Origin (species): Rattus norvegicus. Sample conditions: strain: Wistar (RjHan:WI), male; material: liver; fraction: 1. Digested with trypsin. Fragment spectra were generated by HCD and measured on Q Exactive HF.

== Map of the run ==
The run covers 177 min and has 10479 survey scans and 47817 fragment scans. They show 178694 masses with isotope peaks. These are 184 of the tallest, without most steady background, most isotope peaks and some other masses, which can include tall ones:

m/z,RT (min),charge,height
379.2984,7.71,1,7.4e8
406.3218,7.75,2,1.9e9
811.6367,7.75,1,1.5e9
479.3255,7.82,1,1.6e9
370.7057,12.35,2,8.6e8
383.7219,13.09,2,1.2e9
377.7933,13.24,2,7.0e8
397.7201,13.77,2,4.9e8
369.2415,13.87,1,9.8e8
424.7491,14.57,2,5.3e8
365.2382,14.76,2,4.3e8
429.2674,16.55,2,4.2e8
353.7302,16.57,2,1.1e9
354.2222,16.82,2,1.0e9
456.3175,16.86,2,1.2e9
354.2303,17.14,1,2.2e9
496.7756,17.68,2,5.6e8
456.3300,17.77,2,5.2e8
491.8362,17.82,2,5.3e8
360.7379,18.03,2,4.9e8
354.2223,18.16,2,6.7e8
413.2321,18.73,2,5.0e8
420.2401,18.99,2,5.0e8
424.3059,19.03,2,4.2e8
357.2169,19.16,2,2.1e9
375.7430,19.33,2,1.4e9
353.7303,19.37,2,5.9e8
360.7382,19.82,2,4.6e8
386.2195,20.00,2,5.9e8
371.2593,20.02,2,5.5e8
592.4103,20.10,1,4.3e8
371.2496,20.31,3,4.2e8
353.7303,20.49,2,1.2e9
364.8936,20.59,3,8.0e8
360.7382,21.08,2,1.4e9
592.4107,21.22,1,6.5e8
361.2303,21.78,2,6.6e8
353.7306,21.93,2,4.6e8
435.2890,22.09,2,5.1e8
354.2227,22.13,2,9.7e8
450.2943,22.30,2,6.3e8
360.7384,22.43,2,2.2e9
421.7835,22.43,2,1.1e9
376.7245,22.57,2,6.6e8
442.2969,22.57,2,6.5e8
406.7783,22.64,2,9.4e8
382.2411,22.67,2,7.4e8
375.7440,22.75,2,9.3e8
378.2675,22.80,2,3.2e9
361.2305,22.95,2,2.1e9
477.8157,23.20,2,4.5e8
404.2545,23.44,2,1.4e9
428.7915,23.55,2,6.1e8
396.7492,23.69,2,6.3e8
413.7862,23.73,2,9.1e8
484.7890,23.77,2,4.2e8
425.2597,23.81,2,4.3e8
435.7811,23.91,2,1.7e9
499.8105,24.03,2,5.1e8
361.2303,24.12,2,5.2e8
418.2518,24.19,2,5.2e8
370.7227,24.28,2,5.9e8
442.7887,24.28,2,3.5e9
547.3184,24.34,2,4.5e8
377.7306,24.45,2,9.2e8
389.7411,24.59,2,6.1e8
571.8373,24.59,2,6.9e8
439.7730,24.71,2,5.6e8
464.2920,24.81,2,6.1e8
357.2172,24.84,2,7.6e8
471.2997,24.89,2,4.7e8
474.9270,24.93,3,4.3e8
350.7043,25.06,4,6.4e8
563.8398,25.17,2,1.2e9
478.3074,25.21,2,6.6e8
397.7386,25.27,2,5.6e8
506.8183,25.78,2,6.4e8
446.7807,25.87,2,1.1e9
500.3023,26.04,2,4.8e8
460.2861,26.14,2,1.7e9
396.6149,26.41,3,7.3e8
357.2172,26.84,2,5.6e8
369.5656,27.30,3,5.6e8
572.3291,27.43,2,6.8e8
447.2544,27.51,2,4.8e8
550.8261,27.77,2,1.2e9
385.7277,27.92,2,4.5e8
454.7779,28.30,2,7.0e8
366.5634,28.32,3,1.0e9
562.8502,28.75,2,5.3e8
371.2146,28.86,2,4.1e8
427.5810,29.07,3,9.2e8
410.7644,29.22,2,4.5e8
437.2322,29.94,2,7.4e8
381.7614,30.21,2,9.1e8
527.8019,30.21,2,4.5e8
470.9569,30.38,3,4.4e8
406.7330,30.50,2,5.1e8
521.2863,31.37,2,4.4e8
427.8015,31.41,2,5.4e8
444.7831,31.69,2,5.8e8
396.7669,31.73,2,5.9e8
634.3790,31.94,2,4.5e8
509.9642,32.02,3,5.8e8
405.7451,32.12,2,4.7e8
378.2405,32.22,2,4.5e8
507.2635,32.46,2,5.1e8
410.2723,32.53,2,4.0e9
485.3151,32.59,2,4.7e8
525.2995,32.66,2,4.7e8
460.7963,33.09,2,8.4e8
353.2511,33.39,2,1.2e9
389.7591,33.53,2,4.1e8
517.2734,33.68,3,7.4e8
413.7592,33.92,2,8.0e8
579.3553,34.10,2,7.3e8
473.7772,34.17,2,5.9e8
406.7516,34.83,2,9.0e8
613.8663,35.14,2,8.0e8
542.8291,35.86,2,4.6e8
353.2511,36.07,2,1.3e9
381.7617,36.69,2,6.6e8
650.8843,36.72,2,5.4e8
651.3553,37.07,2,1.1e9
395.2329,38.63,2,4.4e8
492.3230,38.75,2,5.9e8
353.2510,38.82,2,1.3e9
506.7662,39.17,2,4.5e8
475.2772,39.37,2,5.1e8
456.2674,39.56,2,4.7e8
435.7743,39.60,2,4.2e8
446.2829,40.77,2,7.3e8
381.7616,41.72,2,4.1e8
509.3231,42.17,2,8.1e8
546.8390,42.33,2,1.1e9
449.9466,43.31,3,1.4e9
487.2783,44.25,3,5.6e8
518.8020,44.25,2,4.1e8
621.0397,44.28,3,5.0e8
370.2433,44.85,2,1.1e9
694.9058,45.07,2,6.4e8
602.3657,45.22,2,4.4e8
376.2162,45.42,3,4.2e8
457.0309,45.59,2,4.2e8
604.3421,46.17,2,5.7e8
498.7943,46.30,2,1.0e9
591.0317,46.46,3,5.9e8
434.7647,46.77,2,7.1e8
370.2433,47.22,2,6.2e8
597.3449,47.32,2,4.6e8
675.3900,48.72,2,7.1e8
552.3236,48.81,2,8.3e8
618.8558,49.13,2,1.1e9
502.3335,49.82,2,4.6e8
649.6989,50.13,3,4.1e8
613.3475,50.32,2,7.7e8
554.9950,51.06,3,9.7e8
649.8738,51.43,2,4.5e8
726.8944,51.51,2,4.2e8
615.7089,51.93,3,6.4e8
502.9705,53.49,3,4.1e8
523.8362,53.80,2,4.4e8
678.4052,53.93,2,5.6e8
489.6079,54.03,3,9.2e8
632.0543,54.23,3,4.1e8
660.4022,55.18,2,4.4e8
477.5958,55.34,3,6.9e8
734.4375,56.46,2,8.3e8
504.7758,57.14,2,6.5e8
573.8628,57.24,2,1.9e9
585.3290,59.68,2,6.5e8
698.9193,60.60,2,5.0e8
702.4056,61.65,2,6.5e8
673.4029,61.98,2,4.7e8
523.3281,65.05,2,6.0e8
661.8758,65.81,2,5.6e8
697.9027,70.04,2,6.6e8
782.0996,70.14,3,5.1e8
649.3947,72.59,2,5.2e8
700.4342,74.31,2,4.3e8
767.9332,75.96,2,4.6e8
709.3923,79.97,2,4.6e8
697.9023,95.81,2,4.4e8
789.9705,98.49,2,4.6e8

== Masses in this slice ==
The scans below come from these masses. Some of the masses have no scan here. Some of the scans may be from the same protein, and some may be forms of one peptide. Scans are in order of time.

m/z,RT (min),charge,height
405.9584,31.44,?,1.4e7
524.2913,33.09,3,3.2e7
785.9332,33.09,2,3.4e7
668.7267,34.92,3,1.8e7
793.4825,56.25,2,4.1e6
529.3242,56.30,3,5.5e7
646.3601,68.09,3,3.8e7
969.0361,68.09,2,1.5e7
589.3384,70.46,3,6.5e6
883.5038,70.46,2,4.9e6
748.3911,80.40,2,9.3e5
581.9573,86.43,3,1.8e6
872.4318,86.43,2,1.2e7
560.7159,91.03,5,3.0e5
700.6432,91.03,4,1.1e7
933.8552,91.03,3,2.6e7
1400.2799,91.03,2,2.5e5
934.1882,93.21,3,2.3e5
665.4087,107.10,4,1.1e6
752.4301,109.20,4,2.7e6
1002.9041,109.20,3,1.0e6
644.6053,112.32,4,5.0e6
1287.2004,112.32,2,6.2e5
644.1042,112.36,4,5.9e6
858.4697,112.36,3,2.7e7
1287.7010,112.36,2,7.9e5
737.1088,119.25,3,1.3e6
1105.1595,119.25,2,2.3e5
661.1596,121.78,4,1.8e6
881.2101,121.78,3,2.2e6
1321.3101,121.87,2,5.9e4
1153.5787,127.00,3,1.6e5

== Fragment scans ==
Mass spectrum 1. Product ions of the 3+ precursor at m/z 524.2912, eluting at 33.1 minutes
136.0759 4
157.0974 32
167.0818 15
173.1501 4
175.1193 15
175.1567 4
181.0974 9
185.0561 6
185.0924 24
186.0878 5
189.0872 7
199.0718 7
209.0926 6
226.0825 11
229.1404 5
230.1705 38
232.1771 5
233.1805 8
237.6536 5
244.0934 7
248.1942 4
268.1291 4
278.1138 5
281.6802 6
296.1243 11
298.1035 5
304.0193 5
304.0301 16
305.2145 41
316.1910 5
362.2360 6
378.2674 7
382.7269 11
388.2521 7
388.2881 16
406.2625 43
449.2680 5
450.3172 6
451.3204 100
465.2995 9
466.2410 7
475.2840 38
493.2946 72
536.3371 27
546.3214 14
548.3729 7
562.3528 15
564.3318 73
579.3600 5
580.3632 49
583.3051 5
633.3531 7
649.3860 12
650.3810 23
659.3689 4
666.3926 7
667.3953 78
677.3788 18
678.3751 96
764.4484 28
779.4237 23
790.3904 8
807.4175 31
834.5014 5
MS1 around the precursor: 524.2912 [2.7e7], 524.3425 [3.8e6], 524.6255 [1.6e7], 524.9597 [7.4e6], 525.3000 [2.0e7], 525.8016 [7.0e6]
Rank 1: [+304.2071]-TSANEPSEK[+304.2071]
P(correct): 99%
Peak assignments: 451.3204 = y1, 580.3632 = y2, 667.3953 = y3, 764.4484 = y4, 382.7269 = y4^2, 583.3051 = y8^2, 406.2625 = b1, 493.2946 = b2, 564.3318 = b3, 678.3751 = b4, 807.4175 = b5, 562.3528 = y2-H2O, 281.6802 = y2-H2O^2, 649.3860 = y3-H2O, 475.2840 = b2-H2O, 546.3214 = b3-H2O, 790.3904 = b5-NH3, 378.2674 = a1, 465.2995 = a2, 536.3371 = a3, 650.3810 = a4, 779.4237 = a5, 157.0974 = int. PS-CO, 167.0818 = int. PS-H2O, 185.0924 = int. PS, 186.0878 = int. AN, 226.0825 = int. NE-H2O, 244.0934 = int. NE, 305.2145 = whole tag

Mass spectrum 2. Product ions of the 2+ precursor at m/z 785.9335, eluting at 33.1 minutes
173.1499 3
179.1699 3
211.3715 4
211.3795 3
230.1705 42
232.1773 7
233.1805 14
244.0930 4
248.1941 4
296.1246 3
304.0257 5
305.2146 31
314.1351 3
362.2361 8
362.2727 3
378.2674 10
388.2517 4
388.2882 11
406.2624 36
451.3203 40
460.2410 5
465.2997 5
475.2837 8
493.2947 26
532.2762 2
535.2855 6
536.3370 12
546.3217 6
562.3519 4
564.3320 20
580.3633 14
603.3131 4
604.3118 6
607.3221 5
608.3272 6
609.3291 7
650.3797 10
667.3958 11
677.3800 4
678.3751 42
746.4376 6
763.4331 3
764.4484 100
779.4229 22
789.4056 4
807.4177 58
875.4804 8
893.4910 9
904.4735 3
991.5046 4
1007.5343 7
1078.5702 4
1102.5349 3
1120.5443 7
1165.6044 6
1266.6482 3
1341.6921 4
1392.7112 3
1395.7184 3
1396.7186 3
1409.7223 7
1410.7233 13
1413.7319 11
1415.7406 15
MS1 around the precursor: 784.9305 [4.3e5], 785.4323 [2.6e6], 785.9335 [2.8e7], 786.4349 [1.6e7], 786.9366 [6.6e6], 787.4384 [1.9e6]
Same neutral mass as scan 1, in a different charge state and at about the same time. The peaks in common include scan 1's b2, b3, b4, b5, y1, y2, y3 and y4.
Rank 1: [+304.2071]-TSANEPSEK[+304.2071]
P(correct): 99%
Peak assignments: 451.3203 = y1, 580.3633 = y2, 667.3958 = y3, 764.4484 = y4, 893.4910 = y5, 1007.5343 = y6, 1078.5702 = y7, 1165.6044 = y8, 406.2624 = b1, 493.2947 = b2, 564.3320 = b3, 678.3751 = b4, 807.4177 = b5, 904.4735 = b6, 991.5046 = b7, 1120.5443 = b8, 562.3519 = y2-H2O, 746.4376 = y4-H2O, 875.4804 = y5-H2O, 475.2837 = b2-H2O, 546.3217 = b3-H2O, 789.4056 = b5-H2O, 1102.5349 = b8-H2O, 378.2674 = a1, 465.2997 = a2, 536.3370 = a3, 650.3797 = a4, 779.4229 = a5, 244.0930 = int. NE, 296.1246 = int. EPS-H2O, 314.1351 = int. EPS, 305.2146 = whole tag

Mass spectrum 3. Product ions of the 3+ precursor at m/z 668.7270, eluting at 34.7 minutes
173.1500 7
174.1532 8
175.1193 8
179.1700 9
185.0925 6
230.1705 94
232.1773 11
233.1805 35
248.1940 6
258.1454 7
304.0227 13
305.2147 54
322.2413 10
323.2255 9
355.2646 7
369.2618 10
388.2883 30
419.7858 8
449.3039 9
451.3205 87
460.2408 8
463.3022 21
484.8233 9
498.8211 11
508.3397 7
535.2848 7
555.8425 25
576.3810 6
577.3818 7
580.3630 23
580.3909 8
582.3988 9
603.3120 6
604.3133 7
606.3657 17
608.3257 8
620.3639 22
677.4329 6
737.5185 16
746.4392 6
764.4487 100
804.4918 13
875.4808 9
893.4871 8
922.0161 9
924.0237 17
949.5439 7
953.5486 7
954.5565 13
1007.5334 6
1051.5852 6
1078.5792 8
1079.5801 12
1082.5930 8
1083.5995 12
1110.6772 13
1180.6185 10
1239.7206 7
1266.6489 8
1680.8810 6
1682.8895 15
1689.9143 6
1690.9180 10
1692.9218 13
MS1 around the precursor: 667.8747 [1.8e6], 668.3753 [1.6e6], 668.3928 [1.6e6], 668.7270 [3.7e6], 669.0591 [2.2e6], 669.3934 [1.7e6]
Rank 1: [+304.2071]-K[+304.2071]TSANEPSEK[+304.2071] isolated at M+1
P(correct): 99%
Peak assignments: 451.3205 = y1, 580.3630 = y2, 764.4487 = y4, 893.4871 = y5, 1007.5334 = y6, 1078.5792 = y7, 1266.6489 = y9, 737.5185 = b1, 369.2618 = b1^2, 419.7858 = b2^2, 463.3022 = b3^2, 498.8211 = b4^2, 1110.6772 = b5, 555.8425 = b5^2, 1239.7206 = b6, 620.3639 = b6^2, 746.4392 = y4-H2O, 875.4808 = y5-H2O, 305.2147 = whole tag, 1079.5801 = y7 13C

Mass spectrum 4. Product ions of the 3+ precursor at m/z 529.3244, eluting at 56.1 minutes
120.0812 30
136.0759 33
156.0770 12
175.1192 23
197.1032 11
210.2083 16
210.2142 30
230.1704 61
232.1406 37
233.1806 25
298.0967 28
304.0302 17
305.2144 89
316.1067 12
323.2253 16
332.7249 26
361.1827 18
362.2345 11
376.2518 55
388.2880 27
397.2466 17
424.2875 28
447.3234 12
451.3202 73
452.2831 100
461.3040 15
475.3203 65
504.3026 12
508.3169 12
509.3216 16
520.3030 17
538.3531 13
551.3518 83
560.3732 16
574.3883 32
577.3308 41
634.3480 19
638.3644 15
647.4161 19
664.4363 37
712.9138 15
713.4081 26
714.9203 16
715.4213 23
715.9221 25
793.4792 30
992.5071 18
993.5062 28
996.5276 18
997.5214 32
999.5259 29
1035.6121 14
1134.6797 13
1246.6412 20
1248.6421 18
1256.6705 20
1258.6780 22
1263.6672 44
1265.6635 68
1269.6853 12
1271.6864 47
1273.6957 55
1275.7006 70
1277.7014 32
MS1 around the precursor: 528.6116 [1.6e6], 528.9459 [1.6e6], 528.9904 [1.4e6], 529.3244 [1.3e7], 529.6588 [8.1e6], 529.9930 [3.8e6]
Rank 1: [+304.2071]-FVLEEGRK[+304.2071]
P(correct): 99%
Peak assignments: 451.3202 = y1, 332.7249 = y3^2, 397.2466 = y4^2, 1035.6121 = y6, 1134.6797 = y7, 452.2831 = b1, 551.3518 = b2, 664.4363 = b3, 793.4792 = b4, 647.4161 = y3-NH3, 424.2875 = a1, 120.0812 = F immonium, 305.2144 = whole tag

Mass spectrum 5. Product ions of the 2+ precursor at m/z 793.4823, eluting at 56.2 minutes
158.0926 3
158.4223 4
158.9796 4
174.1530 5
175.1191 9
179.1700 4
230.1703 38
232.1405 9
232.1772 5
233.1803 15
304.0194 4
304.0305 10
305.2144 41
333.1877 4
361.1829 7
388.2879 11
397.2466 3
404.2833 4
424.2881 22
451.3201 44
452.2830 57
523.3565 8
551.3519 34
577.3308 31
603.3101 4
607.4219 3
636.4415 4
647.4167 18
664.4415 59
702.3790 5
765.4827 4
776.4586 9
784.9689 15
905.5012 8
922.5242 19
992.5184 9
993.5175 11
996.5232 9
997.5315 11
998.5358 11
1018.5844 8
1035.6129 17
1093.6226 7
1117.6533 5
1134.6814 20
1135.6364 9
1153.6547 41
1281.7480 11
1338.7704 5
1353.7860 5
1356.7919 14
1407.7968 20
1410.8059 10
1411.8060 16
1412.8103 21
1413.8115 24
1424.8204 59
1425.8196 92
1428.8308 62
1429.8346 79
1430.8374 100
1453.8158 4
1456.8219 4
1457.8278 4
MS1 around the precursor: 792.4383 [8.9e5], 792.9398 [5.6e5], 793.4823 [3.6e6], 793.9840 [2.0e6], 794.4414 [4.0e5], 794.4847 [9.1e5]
Same neutral mass as scan 4, at another charge and at about the same time. Recurring here: scan 4's b1, b2, b3, y1, y4^2, y6 and y7.
Rank 1: [+304.2071]-FVLEEGRK[+304.2071]
P(correct): 99%
Peak assignments: 451.3201 = y1, 607.4219 = y2, 397.2466 = y4^2, 1035.6129 = y6, 1134.6814 = y7, 452.2830 = b1, 551.3519 = b2, 664.4415 = b3, 922.5242 = b5, 1135.6364 = b7, 647.4167 = y3-NH3, 776.4586 = y4-NH3, 905.5012 = y5-NH3, 1018.5844 = y6-NH3, 424.2881 = a1, 523.3565 = a2, 636.4415 = a3, 784.9689 = parent-NH3^2, 305.2144 = whole tag

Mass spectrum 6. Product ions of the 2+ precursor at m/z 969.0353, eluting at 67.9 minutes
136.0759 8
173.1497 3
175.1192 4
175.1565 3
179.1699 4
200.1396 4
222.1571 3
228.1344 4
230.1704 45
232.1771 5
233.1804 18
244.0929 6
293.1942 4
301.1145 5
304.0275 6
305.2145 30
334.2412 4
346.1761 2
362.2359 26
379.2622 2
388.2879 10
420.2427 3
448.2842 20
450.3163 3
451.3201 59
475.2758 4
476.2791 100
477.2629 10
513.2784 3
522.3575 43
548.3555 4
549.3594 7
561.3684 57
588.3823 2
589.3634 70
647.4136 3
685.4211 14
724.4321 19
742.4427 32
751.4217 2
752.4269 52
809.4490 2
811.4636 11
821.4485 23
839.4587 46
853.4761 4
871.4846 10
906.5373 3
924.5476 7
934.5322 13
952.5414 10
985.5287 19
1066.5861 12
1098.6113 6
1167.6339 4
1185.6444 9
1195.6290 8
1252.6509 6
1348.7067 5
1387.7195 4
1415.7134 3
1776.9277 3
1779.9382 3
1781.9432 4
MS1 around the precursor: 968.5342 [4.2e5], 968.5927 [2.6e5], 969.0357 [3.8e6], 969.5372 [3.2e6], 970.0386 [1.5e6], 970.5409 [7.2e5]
Rank 1: [+304.2071]-GNIYSINEGYAK[+304.2071]
P(correct): 99%
Peak assignments: 451.3201 = y1, 522.3575 = y2, 685.4211 = y3, 742.4427 = y4, 871.4846 = y5, 985.5287 = y6, 1098.6113 = y7, 1185.6444 = y8, 1348.7067 = y9, 362.2359 = b1, 476.2791 = b2, 589.3634 = b3, 752.4269 = b4, 839.4587 = b5, 952.5414 = b6, 1066.5861 = b7, 1195.6290 = b8, 1252.6509 = b9, 1415.7134 = b10, 724.4321 = y4-H2O, 853.4761 = y5-H2O, 1167.6339 = y8-H2O, 821.4485 = b5-H2O, 934.5322 = b6-H2O, 334.2412 = a1, 448.2842 = a2, 561.3684 = a3, 811.4636 = a5, 924.5476 = a6, 1387.7195 = a10, 200.1396 = int. NI-CO, 228.1344 = int. NI, 244.0929 = int. NE, 301.1145 = int. NEG, 136.0759 = Y immonium, 305.2145 = whole tag

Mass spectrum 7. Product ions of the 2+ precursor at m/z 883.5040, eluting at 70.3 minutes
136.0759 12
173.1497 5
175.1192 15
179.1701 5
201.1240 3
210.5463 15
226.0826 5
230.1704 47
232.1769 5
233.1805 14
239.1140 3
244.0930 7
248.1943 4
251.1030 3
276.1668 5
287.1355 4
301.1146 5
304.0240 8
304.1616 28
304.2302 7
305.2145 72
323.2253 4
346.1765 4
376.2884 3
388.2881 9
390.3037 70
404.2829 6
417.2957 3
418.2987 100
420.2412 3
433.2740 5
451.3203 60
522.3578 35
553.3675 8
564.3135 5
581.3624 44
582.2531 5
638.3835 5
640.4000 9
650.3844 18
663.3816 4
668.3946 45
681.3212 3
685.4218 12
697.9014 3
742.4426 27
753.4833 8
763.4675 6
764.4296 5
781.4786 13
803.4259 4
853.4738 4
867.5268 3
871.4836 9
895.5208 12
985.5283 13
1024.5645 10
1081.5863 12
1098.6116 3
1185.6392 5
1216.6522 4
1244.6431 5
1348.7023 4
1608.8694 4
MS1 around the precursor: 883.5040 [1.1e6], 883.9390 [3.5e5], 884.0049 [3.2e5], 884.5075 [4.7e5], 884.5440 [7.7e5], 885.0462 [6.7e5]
Relative to scan 6, the neutral mass is about 171.06 Da lighter. The peaks in common include that scan's y2, y3, y4, y5, y6, y7, y8 and y9. Shifted by that mass: that scan's b3 to 418.2987 (b1 here), b4 to 581.3624 (b2 here), b5 to 668.3946 (b3 here), b6 to 781.4786 (b4 here), b7 to 895.5208 (b5 here).
Rank 1: [+304.2071]-IYSINEGYAK[+304.2071]
P(correct): 99%
Peak assignments: 451.3203 = y1, 522.3578 = y2, 685.4218 = y3, 742.4426 = y4, 871.4836 = y5, 985.5283 = y6, 1098.6116 = y7, 1185.6392 = y8, 1348.7023 = y9, 418.2987 = b1, 581.3624 = b2, 668.3946 = b3, 781.4786 = b4, 895.5208 = b5, 1024.5645 = b6, 1081.5863 = b7, 1244.6431 = b8, 853.4738 = y5-H2O, 650.3844 = b3-H2O, 763.4675 = b4-H2O, 390.3037 = a1, 553.3675 = a2, 640.4000 = a3, 753.4833 = a4, 867.5268 = a5, 1216.6522 = a8, 201.1240 = int. SI, 226.0826 = int. NE-H2O, 244.0930 = int. NE, 251.1030 = int. YS, 301.1146 = int. NEG, 136.0759 = Y immonium, 305.2145 = whole tag

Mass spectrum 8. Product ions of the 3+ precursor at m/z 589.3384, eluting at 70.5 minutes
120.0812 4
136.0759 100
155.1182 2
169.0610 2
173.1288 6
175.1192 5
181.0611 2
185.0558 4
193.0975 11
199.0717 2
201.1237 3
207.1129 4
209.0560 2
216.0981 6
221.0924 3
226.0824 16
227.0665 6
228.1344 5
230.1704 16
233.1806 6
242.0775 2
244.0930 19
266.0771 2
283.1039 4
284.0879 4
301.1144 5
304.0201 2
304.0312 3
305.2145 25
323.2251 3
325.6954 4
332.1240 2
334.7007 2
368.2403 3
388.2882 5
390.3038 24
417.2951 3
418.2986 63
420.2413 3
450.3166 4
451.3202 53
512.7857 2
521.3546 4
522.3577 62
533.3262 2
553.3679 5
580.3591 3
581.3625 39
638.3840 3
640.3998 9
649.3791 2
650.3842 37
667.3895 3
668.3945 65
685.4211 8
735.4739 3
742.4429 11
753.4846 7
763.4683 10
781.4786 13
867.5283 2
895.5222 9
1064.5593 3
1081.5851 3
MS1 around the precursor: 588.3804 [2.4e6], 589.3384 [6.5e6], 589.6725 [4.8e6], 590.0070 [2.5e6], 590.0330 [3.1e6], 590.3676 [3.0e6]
The same neutral mass as scan 7, in a different charge state and at about the same time. The peaks in common include that scan's b3, b4, b5, b7, y1, y2, y3 and y4.
Rank 1: [+304.2071]-IYSINEGYAK[+304.2071]
P(correct): 99%
Peak assignments: 451.3202 = y1, 522.3577 = y2, 685.4211 = y3, 742.4429 = y4, 418.2986 = b1, 581.3625 = b2, 668.3945 = b3, 781.4786 = b4, 895.5222 = b5, 1081.5851 = b7, 334.7007 = y3-NH3^2, 650.3842 = b3-H2O, 763.4683 = b4-H2O, 1064.5593 = b7-NH3, 390.3038 = a1, 553.3679 = a2, 640.3998 = a3, 753.4846 = a4, 867.5283 = a5, 173.1288 = int. SI-CO, 193.0975 = int. GY-CO, 201.1237 = int. SI, 216.0981 = int. NE-CO, 221.0924 = int. GY, 226.0824 = int. NE-H2O, 228.1344 = int. IN, 244.0930 = int. NE, 283.1039 = int. NEG-H2O, 301.1144 = int. NEG, 136.0759 = Y immonium, 305.2145 = whole tag

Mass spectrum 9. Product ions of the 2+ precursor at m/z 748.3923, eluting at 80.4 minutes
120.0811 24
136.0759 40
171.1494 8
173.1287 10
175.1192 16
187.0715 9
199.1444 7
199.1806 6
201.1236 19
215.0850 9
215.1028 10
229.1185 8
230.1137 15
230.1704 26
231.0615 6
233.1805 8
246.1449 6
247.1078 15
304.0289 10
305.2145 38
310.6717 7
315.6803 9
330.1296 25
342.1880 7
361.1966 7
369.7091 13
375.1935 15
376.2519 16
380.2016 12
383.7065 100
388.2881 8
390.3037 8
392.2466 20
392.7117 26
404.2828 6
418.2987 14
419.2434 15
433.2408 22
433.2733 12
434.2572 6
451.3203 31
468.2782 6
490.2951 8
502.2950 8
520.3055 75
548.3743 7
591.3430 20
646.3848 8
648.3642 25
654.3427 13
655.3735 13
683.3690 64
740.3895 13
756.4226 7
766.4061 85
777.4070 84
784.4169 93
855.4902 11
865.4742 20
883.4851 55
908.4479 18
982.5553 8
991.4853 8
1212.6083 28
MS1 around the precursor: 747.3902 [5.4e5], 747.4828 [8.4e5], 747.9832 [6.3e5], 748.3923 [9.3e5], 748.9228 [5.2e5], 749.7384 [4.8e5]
Rank 1: [+304.2071]-AGGTGEMTQLLN
P(correct): 99%
Peak assignments: 246.1449 = y2, 376.2519 = b1, 433.2733 = b2, 490.2951 = b3, 591.3430 = b4, 648.3642 = b5, 777.4070 = b6, 908.4479 = b7, 229.1185 = y2-NH3, 991.4853 = b8-H2O, 305.2145 = whole tag

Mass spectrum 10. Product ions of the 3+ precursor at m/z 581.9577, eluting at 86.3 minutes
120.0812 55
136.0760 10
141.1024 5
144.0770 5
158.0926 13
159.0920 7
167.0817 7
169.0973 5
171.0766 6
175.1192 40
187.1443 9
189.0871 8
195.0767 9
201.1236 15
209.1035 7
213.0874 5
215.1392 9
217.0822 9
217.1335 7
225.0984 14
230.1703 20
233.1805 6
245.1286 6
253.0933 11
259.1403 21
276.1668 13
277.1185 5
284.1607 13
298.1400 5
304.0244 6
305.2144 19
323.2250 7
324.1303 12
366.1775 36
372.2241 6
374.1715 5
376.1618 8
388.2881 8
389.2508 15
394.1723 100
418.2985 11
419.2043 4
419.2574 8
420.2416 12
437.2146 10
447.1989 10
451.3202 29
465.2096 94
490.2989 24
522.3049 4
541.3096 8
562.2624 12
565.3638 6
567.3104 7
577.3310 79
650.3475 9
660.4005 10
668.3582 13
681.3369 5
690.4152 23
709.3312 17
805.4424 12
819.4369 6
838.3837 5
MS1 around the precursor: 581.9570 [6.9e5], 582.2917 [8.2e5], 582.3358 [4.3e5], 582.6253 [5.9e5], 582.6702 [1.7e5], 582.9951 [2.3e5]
Rank 1: [+42.0106]-VDHAPFETDISTLTR
P(correct): 99%
Peak assignments: 175.1192 = y1, 276.1668 = y2, 389.2508 = y3, 490.2989 = y4, 577.3310 = y5, 690.4152 = y6, 805.4424 = y7, 394.1723 = b3, 465.2096 = b4, 562.2624 = b5, 709.3312 = b6, 158.0926 = y1-NH3, 259.1403 = y2-NH3, 372.2241 = y3-NH3, 376.1618 = b3-H2O, 447.1989 = b4-H2O, 366.1775 = a3, 437.2146 = a4, 681.3369 = a6, 141.1024 = int. AP-CO, 169.0973 = int. AP, 171.0766 = int. ST-H2O, 187.1443 = int. TL-CO, 189.0871 = int. ST, 201.1236 = int. IS, 209.1035 = int. HA, 215.1392 = int. TL, 217.0822 = int. TD, 217.1335 = int. PF-CO, 225.0984 = int. DH-CO, 245.1286 = int. PF, 253.0933 = int. DH, 277.1185 = int. FE, 324.1303 = int. DHA, 374.1715 = int. PFE, 120.0812 = F immonium

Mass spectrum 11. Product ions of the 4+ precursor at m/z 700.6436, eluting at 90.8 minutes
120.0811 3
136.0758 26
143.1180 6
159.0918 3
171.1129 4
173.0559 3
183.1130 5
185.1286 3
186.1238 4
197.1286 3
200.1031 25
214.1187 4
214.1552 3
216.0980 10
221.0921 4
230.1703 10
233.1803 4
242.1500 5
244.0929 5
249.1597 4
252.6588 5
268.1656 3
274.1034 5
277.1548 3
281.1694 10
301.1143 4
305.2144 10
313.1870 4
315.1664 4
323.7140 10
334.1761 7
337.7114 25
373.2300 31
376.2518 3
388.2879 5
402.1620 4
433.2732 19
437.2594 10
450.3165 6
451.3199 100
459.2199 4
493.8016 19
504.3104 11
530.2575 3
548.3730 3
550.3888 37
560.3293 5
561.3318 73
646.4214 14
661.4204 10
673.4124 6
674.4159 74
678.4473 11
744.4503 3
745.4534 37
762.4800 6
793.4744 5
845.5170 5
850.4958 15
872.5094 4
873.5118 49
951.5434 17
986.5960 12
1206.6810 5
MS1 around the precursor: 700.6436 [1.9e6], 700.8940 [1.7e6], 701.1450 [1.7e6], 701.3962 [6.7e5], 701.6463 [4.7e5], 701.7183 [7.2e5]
Rank 1: [+304.2071]-QAGIAQLYGIAGSTNVTGDQVK[+304.2071]
P(correct): 99%
Peak assignments: 451.3199 = y1, 550.3888 = y2, 678.4473 = y3, 793.4744 = y4, 850.4958 = y5, 951.5434 = y6, 433.2732 = b1, 504.3104 = b2, 561.3318 = b3, 674.4159 = b4, 745.4534 = b5, 873.5118 = b6, 986.5960 = b7, 1206.6810 = b9, 661.4204 = y3-NH3, 646.4214 = a4, 845.5170 = a6, 143.1180 = int. GI-CO, 171.1129 = int. GI, 173.0559 = int. GD, 185.1286 = int. IA, 186.1238 = int. NV-CO, 200.1031 = int. AQ, 214.1187 = int. NV, 214.1552 = int. QL-CO, 216.0980 = int. TN, 221.0921 = int. YG, 242.1500 = int. QL, 244.0929 = int. DQ, 249.1597 = int. LY-CO, 274.1034 = int. TGD, 277.1548 = int. LY, 301.1143 = int. GDQ, 313.1870 = int. IAQ, 315.1664 = int. TNV, 334.1761 = int. LYG, 402.1620 = int. TGDQ, 136.0758 = Y immonium, 305.2144 = whole tag

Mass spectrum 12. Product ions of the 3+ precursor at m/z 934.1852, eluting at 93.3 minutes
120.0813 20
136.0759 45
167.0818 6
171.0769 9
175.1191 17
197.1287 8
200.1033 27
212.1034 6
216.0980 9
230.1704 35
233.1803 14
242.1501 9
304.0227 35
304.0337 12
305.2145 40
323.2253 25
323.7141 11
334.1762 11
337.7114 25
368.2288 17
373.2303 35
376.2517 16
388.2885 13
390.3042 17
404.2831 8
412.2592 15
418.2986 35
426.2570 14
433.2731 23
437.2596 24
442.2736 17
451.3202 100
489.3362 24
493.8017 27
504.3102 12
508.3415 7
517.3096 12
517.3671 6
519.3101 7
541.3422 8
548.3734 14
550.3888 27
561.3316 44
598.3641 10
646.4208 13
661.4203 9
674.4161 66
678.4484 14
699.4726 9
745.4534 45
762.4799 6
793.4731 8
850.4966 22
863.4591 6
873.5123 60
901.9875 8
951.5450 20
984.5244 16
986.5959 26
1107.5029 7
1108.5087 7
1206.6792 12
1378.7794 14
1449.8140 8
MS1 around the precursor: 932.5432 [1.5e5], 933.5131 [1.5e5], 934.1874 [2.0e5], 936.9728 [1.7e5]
Against scan 11, this peptide measures about 0.99 Da heavier. Shared peaks include that scan's b7, b9, y1, y2, y3, y4, y5 and y6.
Rank 1: [+304.2071]-QAGIAQLYGIAGSTN[+0.9840]VTGDQVK[+304.2071]
P(correct): 75%
Next best: [+304.2071]-QAGIAQLYGIAGSTNVTGDQVK[+304.2071] isolated at M+1 (15%)
Peak assignments for the leading candidate: 451.3202 = y1, 550.3888 = y2, 678.4484 = y3, 793.4731 = y4, 850.4966 = y5, 951.5450 = y6, 433.2731 = b1, 504.3102 = b2, 561.3316 = b3, 674.4161 = b4, 745.4534 = b5, 873.5123 = b6, 986.5959 = b7, 1206.6792 = b9, 661.4203 = y3-NH3, 646.4208 = a4, 200.1033 = int. AQ, 216.0980 = int. AGS, 242.1501 = int. QL, 334.1762 = int. LYG, 136.0759 = Y immonium, 305.2145 = whole tag

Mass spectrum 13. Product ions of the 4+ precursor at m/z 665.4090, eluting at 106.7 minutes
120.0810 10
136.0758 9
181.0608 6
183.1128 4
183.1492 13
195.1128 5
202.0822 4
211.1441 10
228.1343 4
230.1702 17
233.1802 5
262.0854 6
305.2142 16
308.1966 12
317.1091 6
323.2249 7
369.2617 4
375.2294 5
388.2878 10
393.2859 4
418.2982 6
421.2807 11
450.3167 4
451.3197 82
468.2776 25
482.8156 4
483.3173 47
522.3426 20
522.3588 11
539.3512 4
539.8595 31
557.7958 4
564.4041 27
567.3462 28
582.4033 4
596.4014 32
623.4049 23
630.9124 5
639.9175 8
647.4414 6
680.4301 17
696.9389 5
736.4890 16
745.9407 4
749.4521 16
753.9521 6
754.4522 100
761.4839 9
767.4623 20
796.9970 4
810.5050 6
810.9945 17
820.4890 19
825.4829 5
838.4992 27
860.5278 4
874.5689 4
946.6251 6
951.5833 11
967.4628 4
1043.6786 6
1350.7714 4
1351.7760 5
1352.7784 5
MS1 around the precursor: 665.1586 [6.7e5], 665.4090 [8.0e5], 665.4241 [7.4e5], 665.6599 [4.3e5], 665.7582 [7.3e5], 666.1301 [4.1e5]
Rank 1: [+304.2071]-K[+304.2071]LDILSNDLVINM[+15.9949]LK[+304.2071] isolated at M+1
P(correct): 99%
Peak assignments: 451.3197 = y1, 564.4041 = y2, 825.4829 = y4, 369.2617 = b1^2, 483.3173 = b3^2, 539.8595 = b4^2, 596.4014 = b5^2, 639.9175 = b6^2, 696.9389 = b7^2, 754.4522 = b8^2, 810.9945 = b9^2, 860.5278 = b10^2, 647.4414 = y3-CH4SO, 761.4839 = y4-CH4SO, 874.5689 = y5-CH4SO, 567.3462 = y7-NH3^2, 630.9124 = b6-H2O^2, 745.9407 = b8-NH3^2, 202.0822 = int. SN, 228.1343 = int. IN, 262.0854 = int. NM[+15.9949], 317.1091 = int. SND, 305.2142 = whole tag

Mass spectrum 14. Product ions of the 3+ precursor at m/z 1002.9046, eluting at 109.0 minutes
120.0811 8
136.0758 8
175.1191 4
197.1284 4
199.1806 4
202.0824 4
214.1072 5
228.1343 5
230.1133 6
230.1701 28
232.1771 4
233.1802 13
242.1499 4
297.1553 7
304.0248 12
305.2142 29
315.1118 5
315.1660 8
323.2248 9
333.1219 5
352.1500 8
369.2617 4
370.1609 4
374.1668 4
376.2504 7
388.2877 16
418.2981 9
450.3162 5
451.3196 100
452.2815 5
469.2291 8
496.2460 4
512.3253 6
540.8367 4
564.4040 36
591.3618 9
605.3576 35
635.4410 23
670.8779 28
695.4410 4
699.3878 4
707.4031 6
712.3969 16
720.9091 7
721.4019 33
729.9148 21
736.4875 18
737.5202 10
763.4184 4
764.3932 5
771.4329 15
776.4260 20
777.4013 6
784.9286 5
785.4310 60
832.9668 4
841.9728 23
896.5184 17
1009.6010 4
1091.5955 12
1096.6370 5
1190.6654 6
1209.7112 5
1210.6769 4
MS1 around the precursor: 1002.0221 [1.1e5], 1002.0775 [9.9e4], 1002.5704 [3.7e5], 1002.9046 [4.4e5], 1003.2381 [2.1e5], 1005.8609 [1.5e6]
Rank 1: [+304.2071]-K[+304.2071]AGGTGEMTQLLNSLC[+57.0215]TAIK[+304.2071] isolated at M+1
P(correct): 99%
Peak assignments: 451.3196 = y1, 564.4040 = y2, 635.4410 = y3, 736.4875 = y4, 896.5184 = y5, 1009.6010 = y6, 1096.6370 = y7, 1210.6769 = y8, 737.5202 = b1, 369.2617 = b1^2, 512.3253 = b5^2, 540.8367 = b6^2, 1209.7112 = b7, 605.3576 = b7^2, 670.8779 = b8^2, 721.4019 = b9^2, 785.4310 = b10^2, 841.9728 = b11^2, 712.3969 = b9-H2O^2, 776.4260 = b10-H2O^2, 832.9668 = b11-H2O^2, 202.0824 = int. NS, 228.1343 = int. LN, 230.1133 = int. TQ, 242.1499 = int. QL, 297.1553 = int. LNS-H2O, 315.1118 = int. C[+57.0215]TA-H2O, 315.1660 = int. LNS, 333.1219 = int. C[+57.0215]TA, 305.2142 = whole tag

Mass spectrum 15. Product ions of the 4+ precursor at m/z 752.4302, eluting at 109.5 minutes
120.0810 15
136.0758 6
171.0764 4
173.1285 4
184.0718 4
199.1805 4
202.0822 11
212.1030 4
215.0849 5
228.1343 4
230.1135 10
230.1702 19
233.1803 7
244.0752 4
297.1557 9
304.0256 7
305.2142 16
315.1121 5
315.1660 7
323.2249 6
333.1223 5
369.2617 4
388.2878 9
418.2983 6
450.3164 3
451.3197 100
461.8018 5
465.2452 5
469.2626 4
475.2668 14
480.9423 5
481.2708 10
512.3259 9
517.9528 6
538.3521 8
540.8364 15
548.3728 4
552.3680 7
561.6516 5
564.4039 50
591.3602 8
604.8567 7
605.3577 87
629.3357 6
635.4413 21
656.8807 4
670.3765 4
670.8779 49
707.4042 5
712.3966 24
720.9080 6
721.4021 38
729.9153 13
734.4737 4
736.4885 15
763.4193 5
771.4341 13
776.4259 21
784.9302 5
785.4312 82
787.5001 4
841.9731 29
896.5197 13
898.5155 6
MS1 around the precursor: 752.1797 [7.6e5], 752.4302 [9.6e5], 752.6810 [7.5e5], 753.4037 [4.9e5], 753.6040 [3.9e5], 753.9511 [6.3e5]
Rank 1: [+304.2071]-K[+304.2071]AGGTGEMTQLLNSLC[+57.0215]TAIK[+304.2071] isolated at M+1
P(correct): 99%
Peak assignments: 451.3197 = y1, 564.4039 = y2, 635.4413 = y3, 736.4885 = y4, 896.5197 = y5, 369.2617 = b1^2, 461.8018 = b4^2, 512.3259 = b5^2, 540.8364 = b6^2, 605.3577 = b7^2, 670.8779 = b8^2, 721.4021 = b9^2, 785.4312 = b10^2, 841.9731 = b11^2, 898.5155 = b12^2, 712.3966 = b9-H2O^2, 776.4259 = b10-H2O^2, 184.0718 = int. NS-H2O, 202.0822 = int. NS, 212.1030 = int. TQ-H2O, 228.1343 = int. LN, 230.1135 = int. TQ, 297.1557 = int. LNS-H2O, 315.1121 = int. C[+57.0215]TA-H2O, 315.1660 = int. LNS, 333.1223 = int. C[+57.0215]TA, 305.2142 = whole tag

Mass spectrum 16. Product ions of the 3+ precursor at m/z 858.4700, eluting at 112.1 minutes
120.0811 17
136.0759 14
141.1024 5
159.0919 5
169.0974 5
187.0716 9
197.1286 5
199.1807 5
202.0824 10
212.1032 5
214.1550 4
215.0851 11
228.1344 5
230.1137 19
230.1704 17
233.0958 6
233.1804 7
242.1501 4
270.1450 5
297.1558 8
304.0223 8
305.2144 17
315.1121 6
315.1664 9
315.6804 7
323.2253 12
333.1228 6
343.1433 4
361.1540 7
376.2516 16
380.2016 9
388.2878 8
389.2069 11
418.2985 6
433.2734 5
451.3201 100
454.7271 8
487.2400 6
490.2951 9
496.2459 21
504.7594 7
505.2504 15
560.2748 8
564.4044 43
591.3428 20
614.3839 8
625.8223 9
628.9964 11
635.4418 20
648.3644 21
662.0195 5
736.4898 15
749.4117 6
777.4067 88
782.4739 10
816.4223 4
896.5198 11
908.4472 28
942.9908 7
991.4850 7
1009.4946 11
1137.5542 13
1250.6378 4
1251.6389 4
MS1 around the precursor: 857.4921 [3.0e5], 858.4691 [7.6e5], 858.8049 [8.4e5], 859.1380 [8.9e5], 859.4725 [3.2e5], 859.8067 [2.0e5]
Against scan 9, the neutral mass is about 1077.62 Da heavier. Recurring here: that scan's b1, b2, b3, b4, b5, b6 and b7.
Rank 1: [+304.2071]-AGGTGEMTQLLNSLC[+57.0215]TAIK[+304.2071]
P(correct): 99%
Peak assignments: 451.3201 = y1, 564.4044 = y2, 635.4418 = y3, 736.4898 = y4, 896.5198 = y5, 376.2516 = b1, 433.2734 = b2, 490.2951 = b3, 591.3428 = b4, 648.3644 = b5, 777.4067 = b6, 908.4472 = b7, 1009.4946 = b8, 1137.5542 = b9, 1250.6378 = b10, 991.4850 = b8-H2O, 749.4117 = a6, 187.0716 = int. GE, 202.0824 = int. NS, 212.1032 = int. TQ-H2O, 214.1550 = int. QL-CO, 215.0851 = int. MT-H2O, 228.1344 = int. LN, 230.1137 = int. TQ, 233.0958 = int. MT, 242.1501 = int. QL, 297.1558 = int. LNS-H2O, 315.1121 = int. C[+57.0215]TA-H2O, 315.1664 = int. LNS, 333.1228 = int. C[+57.0215]TA, 343.1433 = int. MTQ-H2O, 361.1540 = int. MTQ, 305.2144 = whole tag, 1251.6389 = b10 13C

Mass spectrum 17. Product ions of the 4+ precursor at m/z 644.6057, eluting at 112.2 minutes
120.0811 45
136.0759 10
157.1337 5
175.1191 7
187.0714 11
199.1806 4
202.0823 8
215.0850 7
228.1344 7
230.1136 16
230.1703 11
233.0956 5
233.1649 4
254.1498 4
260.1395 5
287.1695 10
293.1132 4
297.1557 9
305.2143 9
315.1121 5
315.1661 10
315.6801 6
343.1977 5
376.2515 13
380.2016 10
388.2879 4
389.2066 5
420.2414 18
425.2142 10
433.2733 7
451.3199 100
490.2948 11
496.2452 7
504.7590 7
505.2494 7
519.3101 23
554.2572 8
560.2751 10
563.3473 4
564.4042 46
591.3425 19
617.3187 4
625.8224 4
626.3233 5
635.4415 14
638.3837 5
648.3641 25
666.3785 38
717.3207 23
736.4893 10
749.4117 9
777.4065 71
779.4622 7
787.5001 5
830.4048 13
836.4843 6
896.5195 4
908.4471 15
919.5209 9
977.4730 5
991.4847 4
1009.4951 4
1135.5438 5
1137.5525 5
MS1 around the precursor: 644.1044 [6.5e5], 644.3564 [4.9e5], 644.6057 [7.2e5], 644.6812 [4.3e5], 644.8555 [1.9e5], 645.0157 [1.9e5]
Rank 1: [+304.2071]-AGGTGEMTQLLNSLC[+57.0215]TAIK[+304.2071] isolated at M+2
P(correct): 99%
Peak assignments: 451.3199 = y1, 564.4042 = y2, 635.4415 = y3, 736.4893 = y4, 896.5195 = y5, 376.2515 = b1, 433.2733 = b2, 490.2948 = b3, 591.3425 = b4, 648.3641 = b5, 777.4065 = b6, 908.4471 = b7, 1009.4951 = b8, 1137.5525 = b9, 991.4847 = b8-H2O, 563.3473 = a4, 749.4117 = a6, 187.0714 = int. GE, 202.0823 = int. NS, 215.0850 = int. MT-H2O, 228.1344 = int. LN, 230.1136 = int. TQ, 233.0956 = int. MT, 297.1557 = int. LNS-H2O, 315.1661 = int. LNS, 343.1977 = int. TQL, 305.2143 = whole tag

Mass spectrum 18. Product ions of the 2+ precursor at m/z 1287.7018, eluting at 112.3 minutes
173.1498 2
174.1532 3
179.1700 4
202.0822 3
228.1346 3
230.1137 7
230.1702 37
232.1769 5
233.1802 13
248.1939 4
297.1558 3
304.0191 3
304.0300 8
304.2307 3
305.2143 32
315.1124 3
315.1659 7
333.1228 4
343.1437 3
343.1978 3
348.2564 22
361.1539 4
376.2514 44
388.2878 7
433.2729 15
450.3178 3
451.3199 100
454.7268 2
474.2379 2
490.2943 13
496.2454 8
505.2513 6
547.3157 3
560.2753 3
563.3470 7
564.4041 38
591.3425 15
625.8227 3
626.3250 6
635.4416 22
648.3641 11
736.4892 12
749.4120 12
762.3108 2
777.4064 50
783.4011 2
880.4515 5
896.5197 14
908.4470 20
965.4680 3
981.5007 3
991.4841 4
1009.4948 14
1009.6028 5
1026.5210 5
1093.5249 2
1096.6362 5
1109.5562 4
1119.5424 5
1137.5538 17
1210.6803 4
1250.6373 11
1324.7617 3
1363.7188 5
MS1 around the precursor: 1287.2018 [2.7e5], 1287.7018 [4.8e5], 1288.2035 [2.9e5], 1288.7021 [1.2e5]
Rank 1: [+304.2071]-AGGTGEMTQLLNSLC[+57.0215]TAIK[+304.2071] isolated at M+1
P(correct): 99%
Peak assignments: 451.3199 = y1, 564.4041 = y2, 635.4416 = y3, 736.4892 = y4, 896.5197 = y5, 1009.6028 = y6, 1096.6362 = y7, 1210.6803 = y8, 376.2514 = b1, 433.2729 = b2, 490.2943 = b3, 591.3425 = b4, 648.3641 = b5, 777.4064 = b6, 908.4470 = b7, 1009.4948 = b8, 1137.5538 = b9, 1250.6373 = b10, 1363.7188 = b11, 991.4841 = b8-H2O, 1119.5424 = b9-H2O, 348.2564 = a1, 563.3470 = a4, 749.4120 = a6, 880.4515 = a7, 981.5007 = a8, 1109.5562 = a9, 202.0822 = int. NS, 228.1346 = int. LN, 230.1137 = int. TQ, 297.1558 = int. LNS-H2O, 315.1124 = int. C[+57.0215]TA-H2O, 315.1659 = int. LNS, 333.1228 = int. C[+57.0215]TA, 343.1437 = int. MTQ-H2O, 343.1978 = int. TQL, 361.1539 = int. MTQ, 474.2379 = int. MTQL, 305.2143 = whole tag

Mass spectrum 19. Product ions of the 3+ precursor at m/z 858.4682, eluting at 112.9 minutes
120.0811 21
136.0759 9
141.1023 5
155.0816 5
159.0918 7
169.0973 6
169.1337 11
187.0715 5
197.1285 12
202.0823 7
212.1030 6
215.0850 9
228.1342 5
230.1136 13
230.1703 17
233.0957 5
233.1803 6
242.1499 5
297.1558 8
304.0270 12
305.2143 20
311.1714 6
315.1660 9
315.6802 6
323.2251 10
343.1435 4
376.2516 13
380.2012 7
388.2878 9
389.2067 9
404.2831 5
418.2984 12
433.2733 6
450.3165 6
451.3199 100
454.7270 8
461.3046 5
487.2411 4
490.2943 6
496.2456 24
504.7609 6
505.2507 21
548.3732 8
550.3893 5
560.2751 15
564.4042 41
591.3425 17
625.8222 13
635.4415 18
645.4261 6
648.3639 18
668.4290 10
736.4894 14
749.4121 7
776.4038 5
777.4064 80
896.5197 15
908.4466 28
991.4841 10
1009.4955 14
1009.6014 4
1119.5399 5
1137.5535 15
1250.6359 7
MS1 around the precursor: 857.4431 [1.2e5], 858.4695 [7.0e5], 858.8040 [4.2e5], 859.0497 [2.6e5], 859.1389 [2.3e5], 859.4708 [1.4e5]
Same precursor as scan 16. Recurring here: that scan's b8, b9, b10, y1, y2, y3, y4 and y5.
Rank 1: [+304.2071]-AGGTGEMTQLLNSLC[+57.0215]TAIK[+304.2071]
P(correct): 99%
Peak assignments: 451.3199 = y1, 564.4042 = y2, 635.4415 = y3, 736.4894 = y4, 896.5197 = y5, 1009.6014 = y6, 376.2516 = b1, 433.2733 = b2, 490.2943 = b3, 591.3425 = b4, 648.3639 = b5, 777.4064 = b6, 908.4466 = b7, 1009.4955 = b8, 1137.5535 = b9, 1250.6359 = b10, 991.4841 = b8-H2O, 1119.5399 = b9-H2O, 749.4121 = a6, 187.0715 = int. GE, 202.0823 = int. NS, 212.1030 = int. TQ-H2O, 215.0850 = int. MT-H2O, 228.1342 = int. LN, 230.1136 = int. TQ, 233.0957 = int. MT, 242.1499 = int. QL, 297.1558 = int. LNS-H2O, 315.1660 = int. LNS, 305.2143 = whole tag

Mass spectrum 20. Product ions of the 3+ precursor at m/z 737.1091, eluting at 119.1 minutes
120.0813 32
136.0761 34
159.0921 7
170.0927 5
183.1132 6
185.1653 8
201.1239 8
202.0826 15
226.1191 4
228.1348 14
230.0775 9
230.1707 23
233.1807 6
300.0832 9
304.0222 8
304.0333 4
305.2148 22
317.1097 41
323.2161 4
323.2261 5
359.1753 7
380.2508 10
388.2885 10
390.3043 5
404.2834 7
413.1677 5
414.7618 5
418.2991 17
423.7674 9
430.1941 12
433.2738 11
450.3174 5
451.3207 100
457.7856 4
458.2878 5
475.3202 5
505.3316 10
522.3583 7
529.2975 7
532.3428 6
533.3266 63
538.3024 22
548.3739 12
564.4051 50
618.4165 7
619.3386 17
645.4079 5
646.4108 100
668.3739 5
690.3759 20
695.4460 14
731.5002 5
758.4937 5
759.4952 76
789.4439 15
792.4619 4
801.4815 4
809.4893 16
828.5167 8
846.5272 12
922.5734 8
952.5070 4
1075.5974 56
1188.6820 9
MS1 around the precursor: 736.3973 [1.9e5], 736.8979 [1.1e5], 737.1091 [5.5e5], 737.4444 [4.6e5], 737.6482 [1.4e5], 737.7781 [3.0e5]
Rank 1: [+304.2071]-LDILSNDLVINMLK[+304.2071]
P(correct): 99%
Peak assignments: 451.3207 = y1, 564.4051 = y2, 695.4460 = y3, 809.4893 = y4, 922.5734 = y5, 418.2991 = b1, 533.3266 = b2, 646.4108 = b3, 759.4952 = b4, 846.5272 = b5, 1075.5974 = b7, 1188.6820 = b8, 792.4619 = y4-NH3, 828.5167 = b5-H2O, 390.3043 = a1, 505.3316 = a2, 618.4165 = a3, 731.5002 = a4, 183.1132 = int. LS-H2O, 201.1239 = int. LS, 202.0826 = int. SN, 228.1348 = int. IN, 230.0775 = int. ND, 317.1097 = int. SND, 359.1753 = int. INM, 430.1941 = int. LSND, 305.2148 = whole tag

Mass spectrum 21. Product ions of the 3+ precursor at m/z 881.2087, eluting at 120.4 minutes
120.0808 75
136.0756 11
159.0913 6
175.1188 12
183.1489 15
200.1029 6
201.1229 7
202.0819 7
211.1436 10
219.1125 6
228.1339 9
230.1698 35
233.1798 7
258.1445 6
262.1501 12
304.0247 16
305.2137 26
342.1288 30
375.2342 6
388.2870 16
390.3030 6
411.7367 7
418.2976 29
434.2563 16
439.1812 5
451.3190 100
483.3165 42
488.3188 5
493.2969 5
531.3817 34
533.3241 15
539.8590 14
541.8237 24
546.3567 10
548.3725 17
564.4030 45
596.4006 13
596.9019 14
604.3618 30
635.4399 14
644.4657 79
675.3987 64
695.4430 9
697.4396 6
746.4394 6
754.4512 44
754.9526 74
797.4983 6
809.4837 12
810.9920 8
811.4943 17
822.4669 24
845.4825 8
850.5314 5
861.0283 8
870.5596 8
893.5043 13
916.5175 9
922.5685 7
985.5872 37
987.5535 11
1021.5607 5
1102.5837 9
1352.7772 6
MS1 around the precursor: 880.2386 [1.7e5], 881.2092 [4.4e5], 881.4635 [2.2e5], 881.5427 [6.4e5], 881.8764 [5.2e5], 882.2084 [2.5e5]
Against scan 20, the neutral mass is about 432.30 Da heavier. The peaks in common include scan 20's y1, y2, y3, y4 and y5.
Rank 1: [+304.2071]-K[+304.2071]LDILSNDLVINMLK[+304.2071]
P(correct): 98%
Peak assignments: 451.3190 = y1, 564.4030 = y2, 695.4430 = y3, 809.4837 = y4, 922.5685 = y5, 483.3165 = b3^2, 539.8590 = b4^2, 596.4006 = b5^2, 754.4512 = b8^2, 810.9920 = b9^2, 305.2137 = whole tag, 596.9019 = b5^2 13C, 754.9526 = b8^2 13C

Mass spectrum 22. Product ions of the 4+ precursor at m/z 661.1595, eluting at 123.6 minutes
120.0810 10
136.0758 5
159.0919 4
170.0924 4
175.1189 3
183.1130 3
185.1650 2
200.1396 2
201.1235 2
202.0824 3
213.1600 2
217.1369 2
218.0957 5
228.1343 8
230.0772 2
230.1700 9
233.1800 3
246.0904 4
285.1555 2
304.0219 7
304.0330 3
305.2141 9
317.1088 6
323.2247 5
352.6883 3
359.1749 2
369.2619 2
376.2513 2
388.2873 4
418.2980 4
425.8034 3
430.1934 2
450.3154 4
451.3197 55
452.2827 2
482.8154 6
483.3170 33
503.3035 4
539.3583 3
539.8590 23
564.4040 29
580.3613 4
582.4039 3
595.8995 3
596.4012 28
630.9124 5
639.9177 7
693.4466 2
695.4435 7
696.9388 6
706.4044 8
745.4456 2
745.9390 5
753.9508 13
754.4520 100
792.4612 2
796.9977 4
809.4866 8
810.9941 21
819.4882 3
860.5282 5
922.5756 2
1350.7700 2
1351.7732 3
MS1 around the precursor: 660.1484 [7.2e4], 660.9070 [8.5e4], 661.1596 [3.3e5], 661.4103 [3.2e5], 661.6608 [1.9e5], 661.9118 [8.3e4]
Same neutral mass as scan 21, at another charge, but 3 min later. Shared peaks include that scan's b5^2, b8^2, b9^2, y1, y2, y3, y4 and y5.
Rank 1: [+304.2071]-K[+304.2071]LDILSNDLVINMLK[+304.2071]
P(correct): 99%
Peak assignments: 451.3197 = y1, 564.4040 = y2, 695.4435 = y3, 809.4866 = y4, 922.5756 = y5, 369.2619 = b1^2, 425.8034 = b2^2, 483.3170 = b3^2, 539.8590 = b4^2, 596.4012 = b5^2, 639.9177 = b6^2, 696.9388 = b7^2, 754.4520 = b8^2, 810.9941 = b9^2, 860.5282 = b10^2, 792.4612 = y4-NH3, 630.9124 = b6-H2O^2, 745.4456 = b8-H2O^2, 745.9390 = b8-NH3^2, 183.1130 = int. LS-H2O, 185.1650 = int. LV-CO, 200.1396 = int. IN-CO, 201.1235 = int. LS, 202.0824 = int. SN, 213.1600 = int. LV, 218.0957 = int. NM-CO, 228.1343 = int. IN, 230.0772 = int. ND, 246.0904 = int. NM, 317.1088 = int. SND, 359.1749 = int. INM, 430.1934 = int. LSND, 305.2141 = whole tag

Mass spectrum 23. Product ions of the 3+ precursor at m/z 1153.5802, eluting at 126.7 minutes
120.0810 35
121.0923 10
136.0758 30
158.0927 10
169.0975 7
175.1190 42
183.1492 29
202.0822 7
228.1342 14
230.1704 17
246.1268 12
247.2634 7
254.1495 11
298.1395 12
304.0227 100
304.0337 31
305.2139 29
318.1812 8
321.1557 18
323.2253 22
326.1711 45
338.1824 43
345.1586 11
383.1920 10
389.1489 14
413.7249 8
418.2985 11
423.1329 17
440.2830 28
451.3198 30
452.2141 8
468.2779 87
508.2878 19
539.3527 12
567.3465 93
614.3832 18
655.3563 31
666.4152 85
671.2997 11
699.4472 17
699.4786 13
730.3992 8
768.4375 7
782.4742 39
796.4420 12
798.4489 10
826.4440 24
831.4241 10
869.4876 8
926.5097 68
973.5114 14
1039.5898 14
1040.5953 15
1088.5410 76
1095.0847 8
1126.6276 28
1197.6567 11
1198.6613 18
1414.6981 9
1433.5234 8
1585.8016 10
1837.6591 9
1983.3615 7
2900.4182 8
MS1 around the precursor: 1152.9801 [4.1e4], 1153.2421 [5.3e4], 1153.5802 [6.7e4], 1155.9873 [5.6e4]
Rank 1: [+304.2071]-YVVC[+57.0215]FDPLDGSSNIDC[+57.0215]LASIGTIFGIYR isolated at M+2
P(correct): 98%
Peak assignments: 175.1190 = y1, 338.1824 = y2, 508.2878 = y4, 655.3563 = y5, 768.4375 = y6, 869.4876 = y7, 926.5097 = y8, 1039.5898 = y9, 1126.6276 = y10, 1197.6567 = y11, 1585.8016 = y14, 468.2779 = b1, 567.3465 = b2, 666.4152 = b3, 826.4440 = b4, 973.5114 = b5, 1088.5410 = b6, 158.0927 = y1-NH3, 321.1557 = y2-NH3, 440.2830 = a1, 539.3527 = a2, 798.4489 = a4, 202.0822 = int. SN, 228.1342 = int. NI, 318.1812 = int. IFG, 326.1711 = int. DPL, 345.1586 = int. C[+57.0215]LA, 383.1920 = int. PLDG, 389.1489 = int. IDC[+57.0215], 423.1329 = int. C[+57.0215]FD, 120.0810 = F immonium, 136.0758 = Y immonium, 305.2139 = whole tag, 1040.5953 = y9 13C, 1198.6613 = y11 13C

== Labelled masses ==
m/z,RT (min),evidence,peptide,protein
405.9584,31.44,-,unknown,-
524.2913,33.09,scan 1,[+304.2071]-TSANEPSEK[+304.2071],Fbp1
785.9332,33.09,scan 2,[+304.2071]-TSANEPSEK[+304.2071],Fbp1
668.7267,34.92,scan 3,[+304.2071]-K[+304.2071]TSANEPSEK[+304.2071] isolated at M+1,Fbp1
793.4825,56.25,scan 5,[+304.2071]-FVLEEGRK[+304.2071],Fbp1
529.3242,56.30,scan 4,[+304.2071]-FVLEEGRK[+304.2071],Fbp1
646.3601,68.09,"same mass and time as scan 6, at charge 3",[+304.2071]-GNIYSINEGYAK[+304.2071],Fbp1
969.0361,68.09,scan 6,[+304.2071]-GNIYSINEGYAK[+304.2071],Fbp1
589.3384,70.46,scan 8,[+304.2071]-IYSINEGYAK[+304.2071],Fbp1
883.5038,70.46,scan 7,[+304.2071]-IYSINEGYAK[+304.2071],Fbp1
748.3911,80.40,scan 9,[+304.2071]-AGGTGEMTQLLN,Fbp1
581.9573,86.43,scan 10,[+42.0106]-VDHAPFETDISTLTR,Fbp1
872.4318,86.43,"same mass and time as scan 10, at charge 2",[+42.0106]-VDHAPFETDISTLTR,Fbp1
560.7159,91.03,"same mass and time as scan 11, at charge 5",[+304.2071]-QAGIAQLYGIAGSTNVTGDQVK[+304.2071],Fbp1
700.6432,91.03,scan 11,[+304.2071]-QAGIAQLYGIAGSTNVTGDQVK[+304.2071],Fbp1
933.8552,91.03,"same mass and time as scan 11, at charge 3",[+304.2071]-QAGIAQLYGIAGSTNVTGDQVK[+304.2071],Fbp1
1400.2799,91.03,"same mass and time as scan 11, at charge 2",[+304.2071]-QAGIAQLYGIAGSTNVTGDQVK[+304.2071],Fbp1
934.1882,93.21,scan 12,[+304.2071]-QAGIAQLYGIAGSTN[+0.9840]VTGDQVK[+304.2071] (uncertain),Fbp1
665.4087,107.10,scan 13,[+304.2071]-K[+304.2071]LDILSNDLVINM[+15.9949]LK[+304.2071] isolated at M+1,Fbp1
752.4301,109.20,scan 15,[+304.2071]-K[+304.2071]AGGTGEMTQLLNSLC[+57.0215]TAIK[+304.2071] isolated at M+1,Fbp1
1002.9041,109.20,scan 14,[+304.2071]-K[+304.2071]AGGTGEMTQLLNSLC[+57.0215]TAIK[+304.2071] isolated at M+1,Fbp1
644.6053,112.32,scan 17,[+304.2071]-AGGTGEMTQLLNSLC[+57.0215]TAIK[+304.2071] isolated at M+2,Fbp1
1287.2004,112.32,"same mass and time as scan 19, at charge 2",[+304.2071]-AGGTGEMTQLLNSLC[+57.0215]TAIK[+304.2071],Fbp1
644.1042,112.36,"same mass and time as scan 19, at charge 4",[+304.2071]-AGGTGEMTQLLNSLC[+57.0215]TAIK[+304.2071],Fbp1
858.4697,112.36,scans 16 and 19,[+304.2071]-AGGTGEMTQLLNSLC[+57.0215]TAIK[+304.2071],Fbp1
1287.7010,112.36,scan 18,[+304.2071]-AGGTGEMTQLLNSLC[+57.0215]TAIK[+304.2071] isolated at M+1,Fbp1
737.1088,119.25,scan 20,[+304.2071]-LDILSNDLVINMLK[+304.2071],Fbp1
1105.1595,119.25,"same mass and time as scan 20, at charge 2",[+304.2071]-LDILSNDLVINMLK[+304.2071],Fbp1
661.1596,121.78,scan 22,[+304.2071]-K[+304.2071]LDILSNDLVINMLK[+304.2071],Fbp1
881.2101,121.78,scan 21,[+304.2071]-K[+304.2071]LDILSNDLVINMLK[+304.2071],Fbp1
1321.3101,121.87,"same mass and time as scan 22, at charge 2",[+304.2071]-K[+304.2071]LDILSNDLVINMLK[+304.2071],Fbp1
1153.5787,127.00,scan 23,[+304.2071]-YVVC[+57.0215]FDPLDGSSNIDC[+57.0215]LASIGTIFGIYR isolated at M+2,Fbp1

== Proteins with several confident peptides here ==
- Scans 1, 2, 3, 4, 5, 6, 7, 8, 9, 10, 11, 12, 13, 14, 15, 16, 17, 18, 19, 20, 21, 22 and 23: 13 peptides of Fructose-1,6-bisphosphatase 1 (Fbp1, P19112). These scans cover residues 2-43, 51-87, 114-151 and 207-218 of its 363 residues.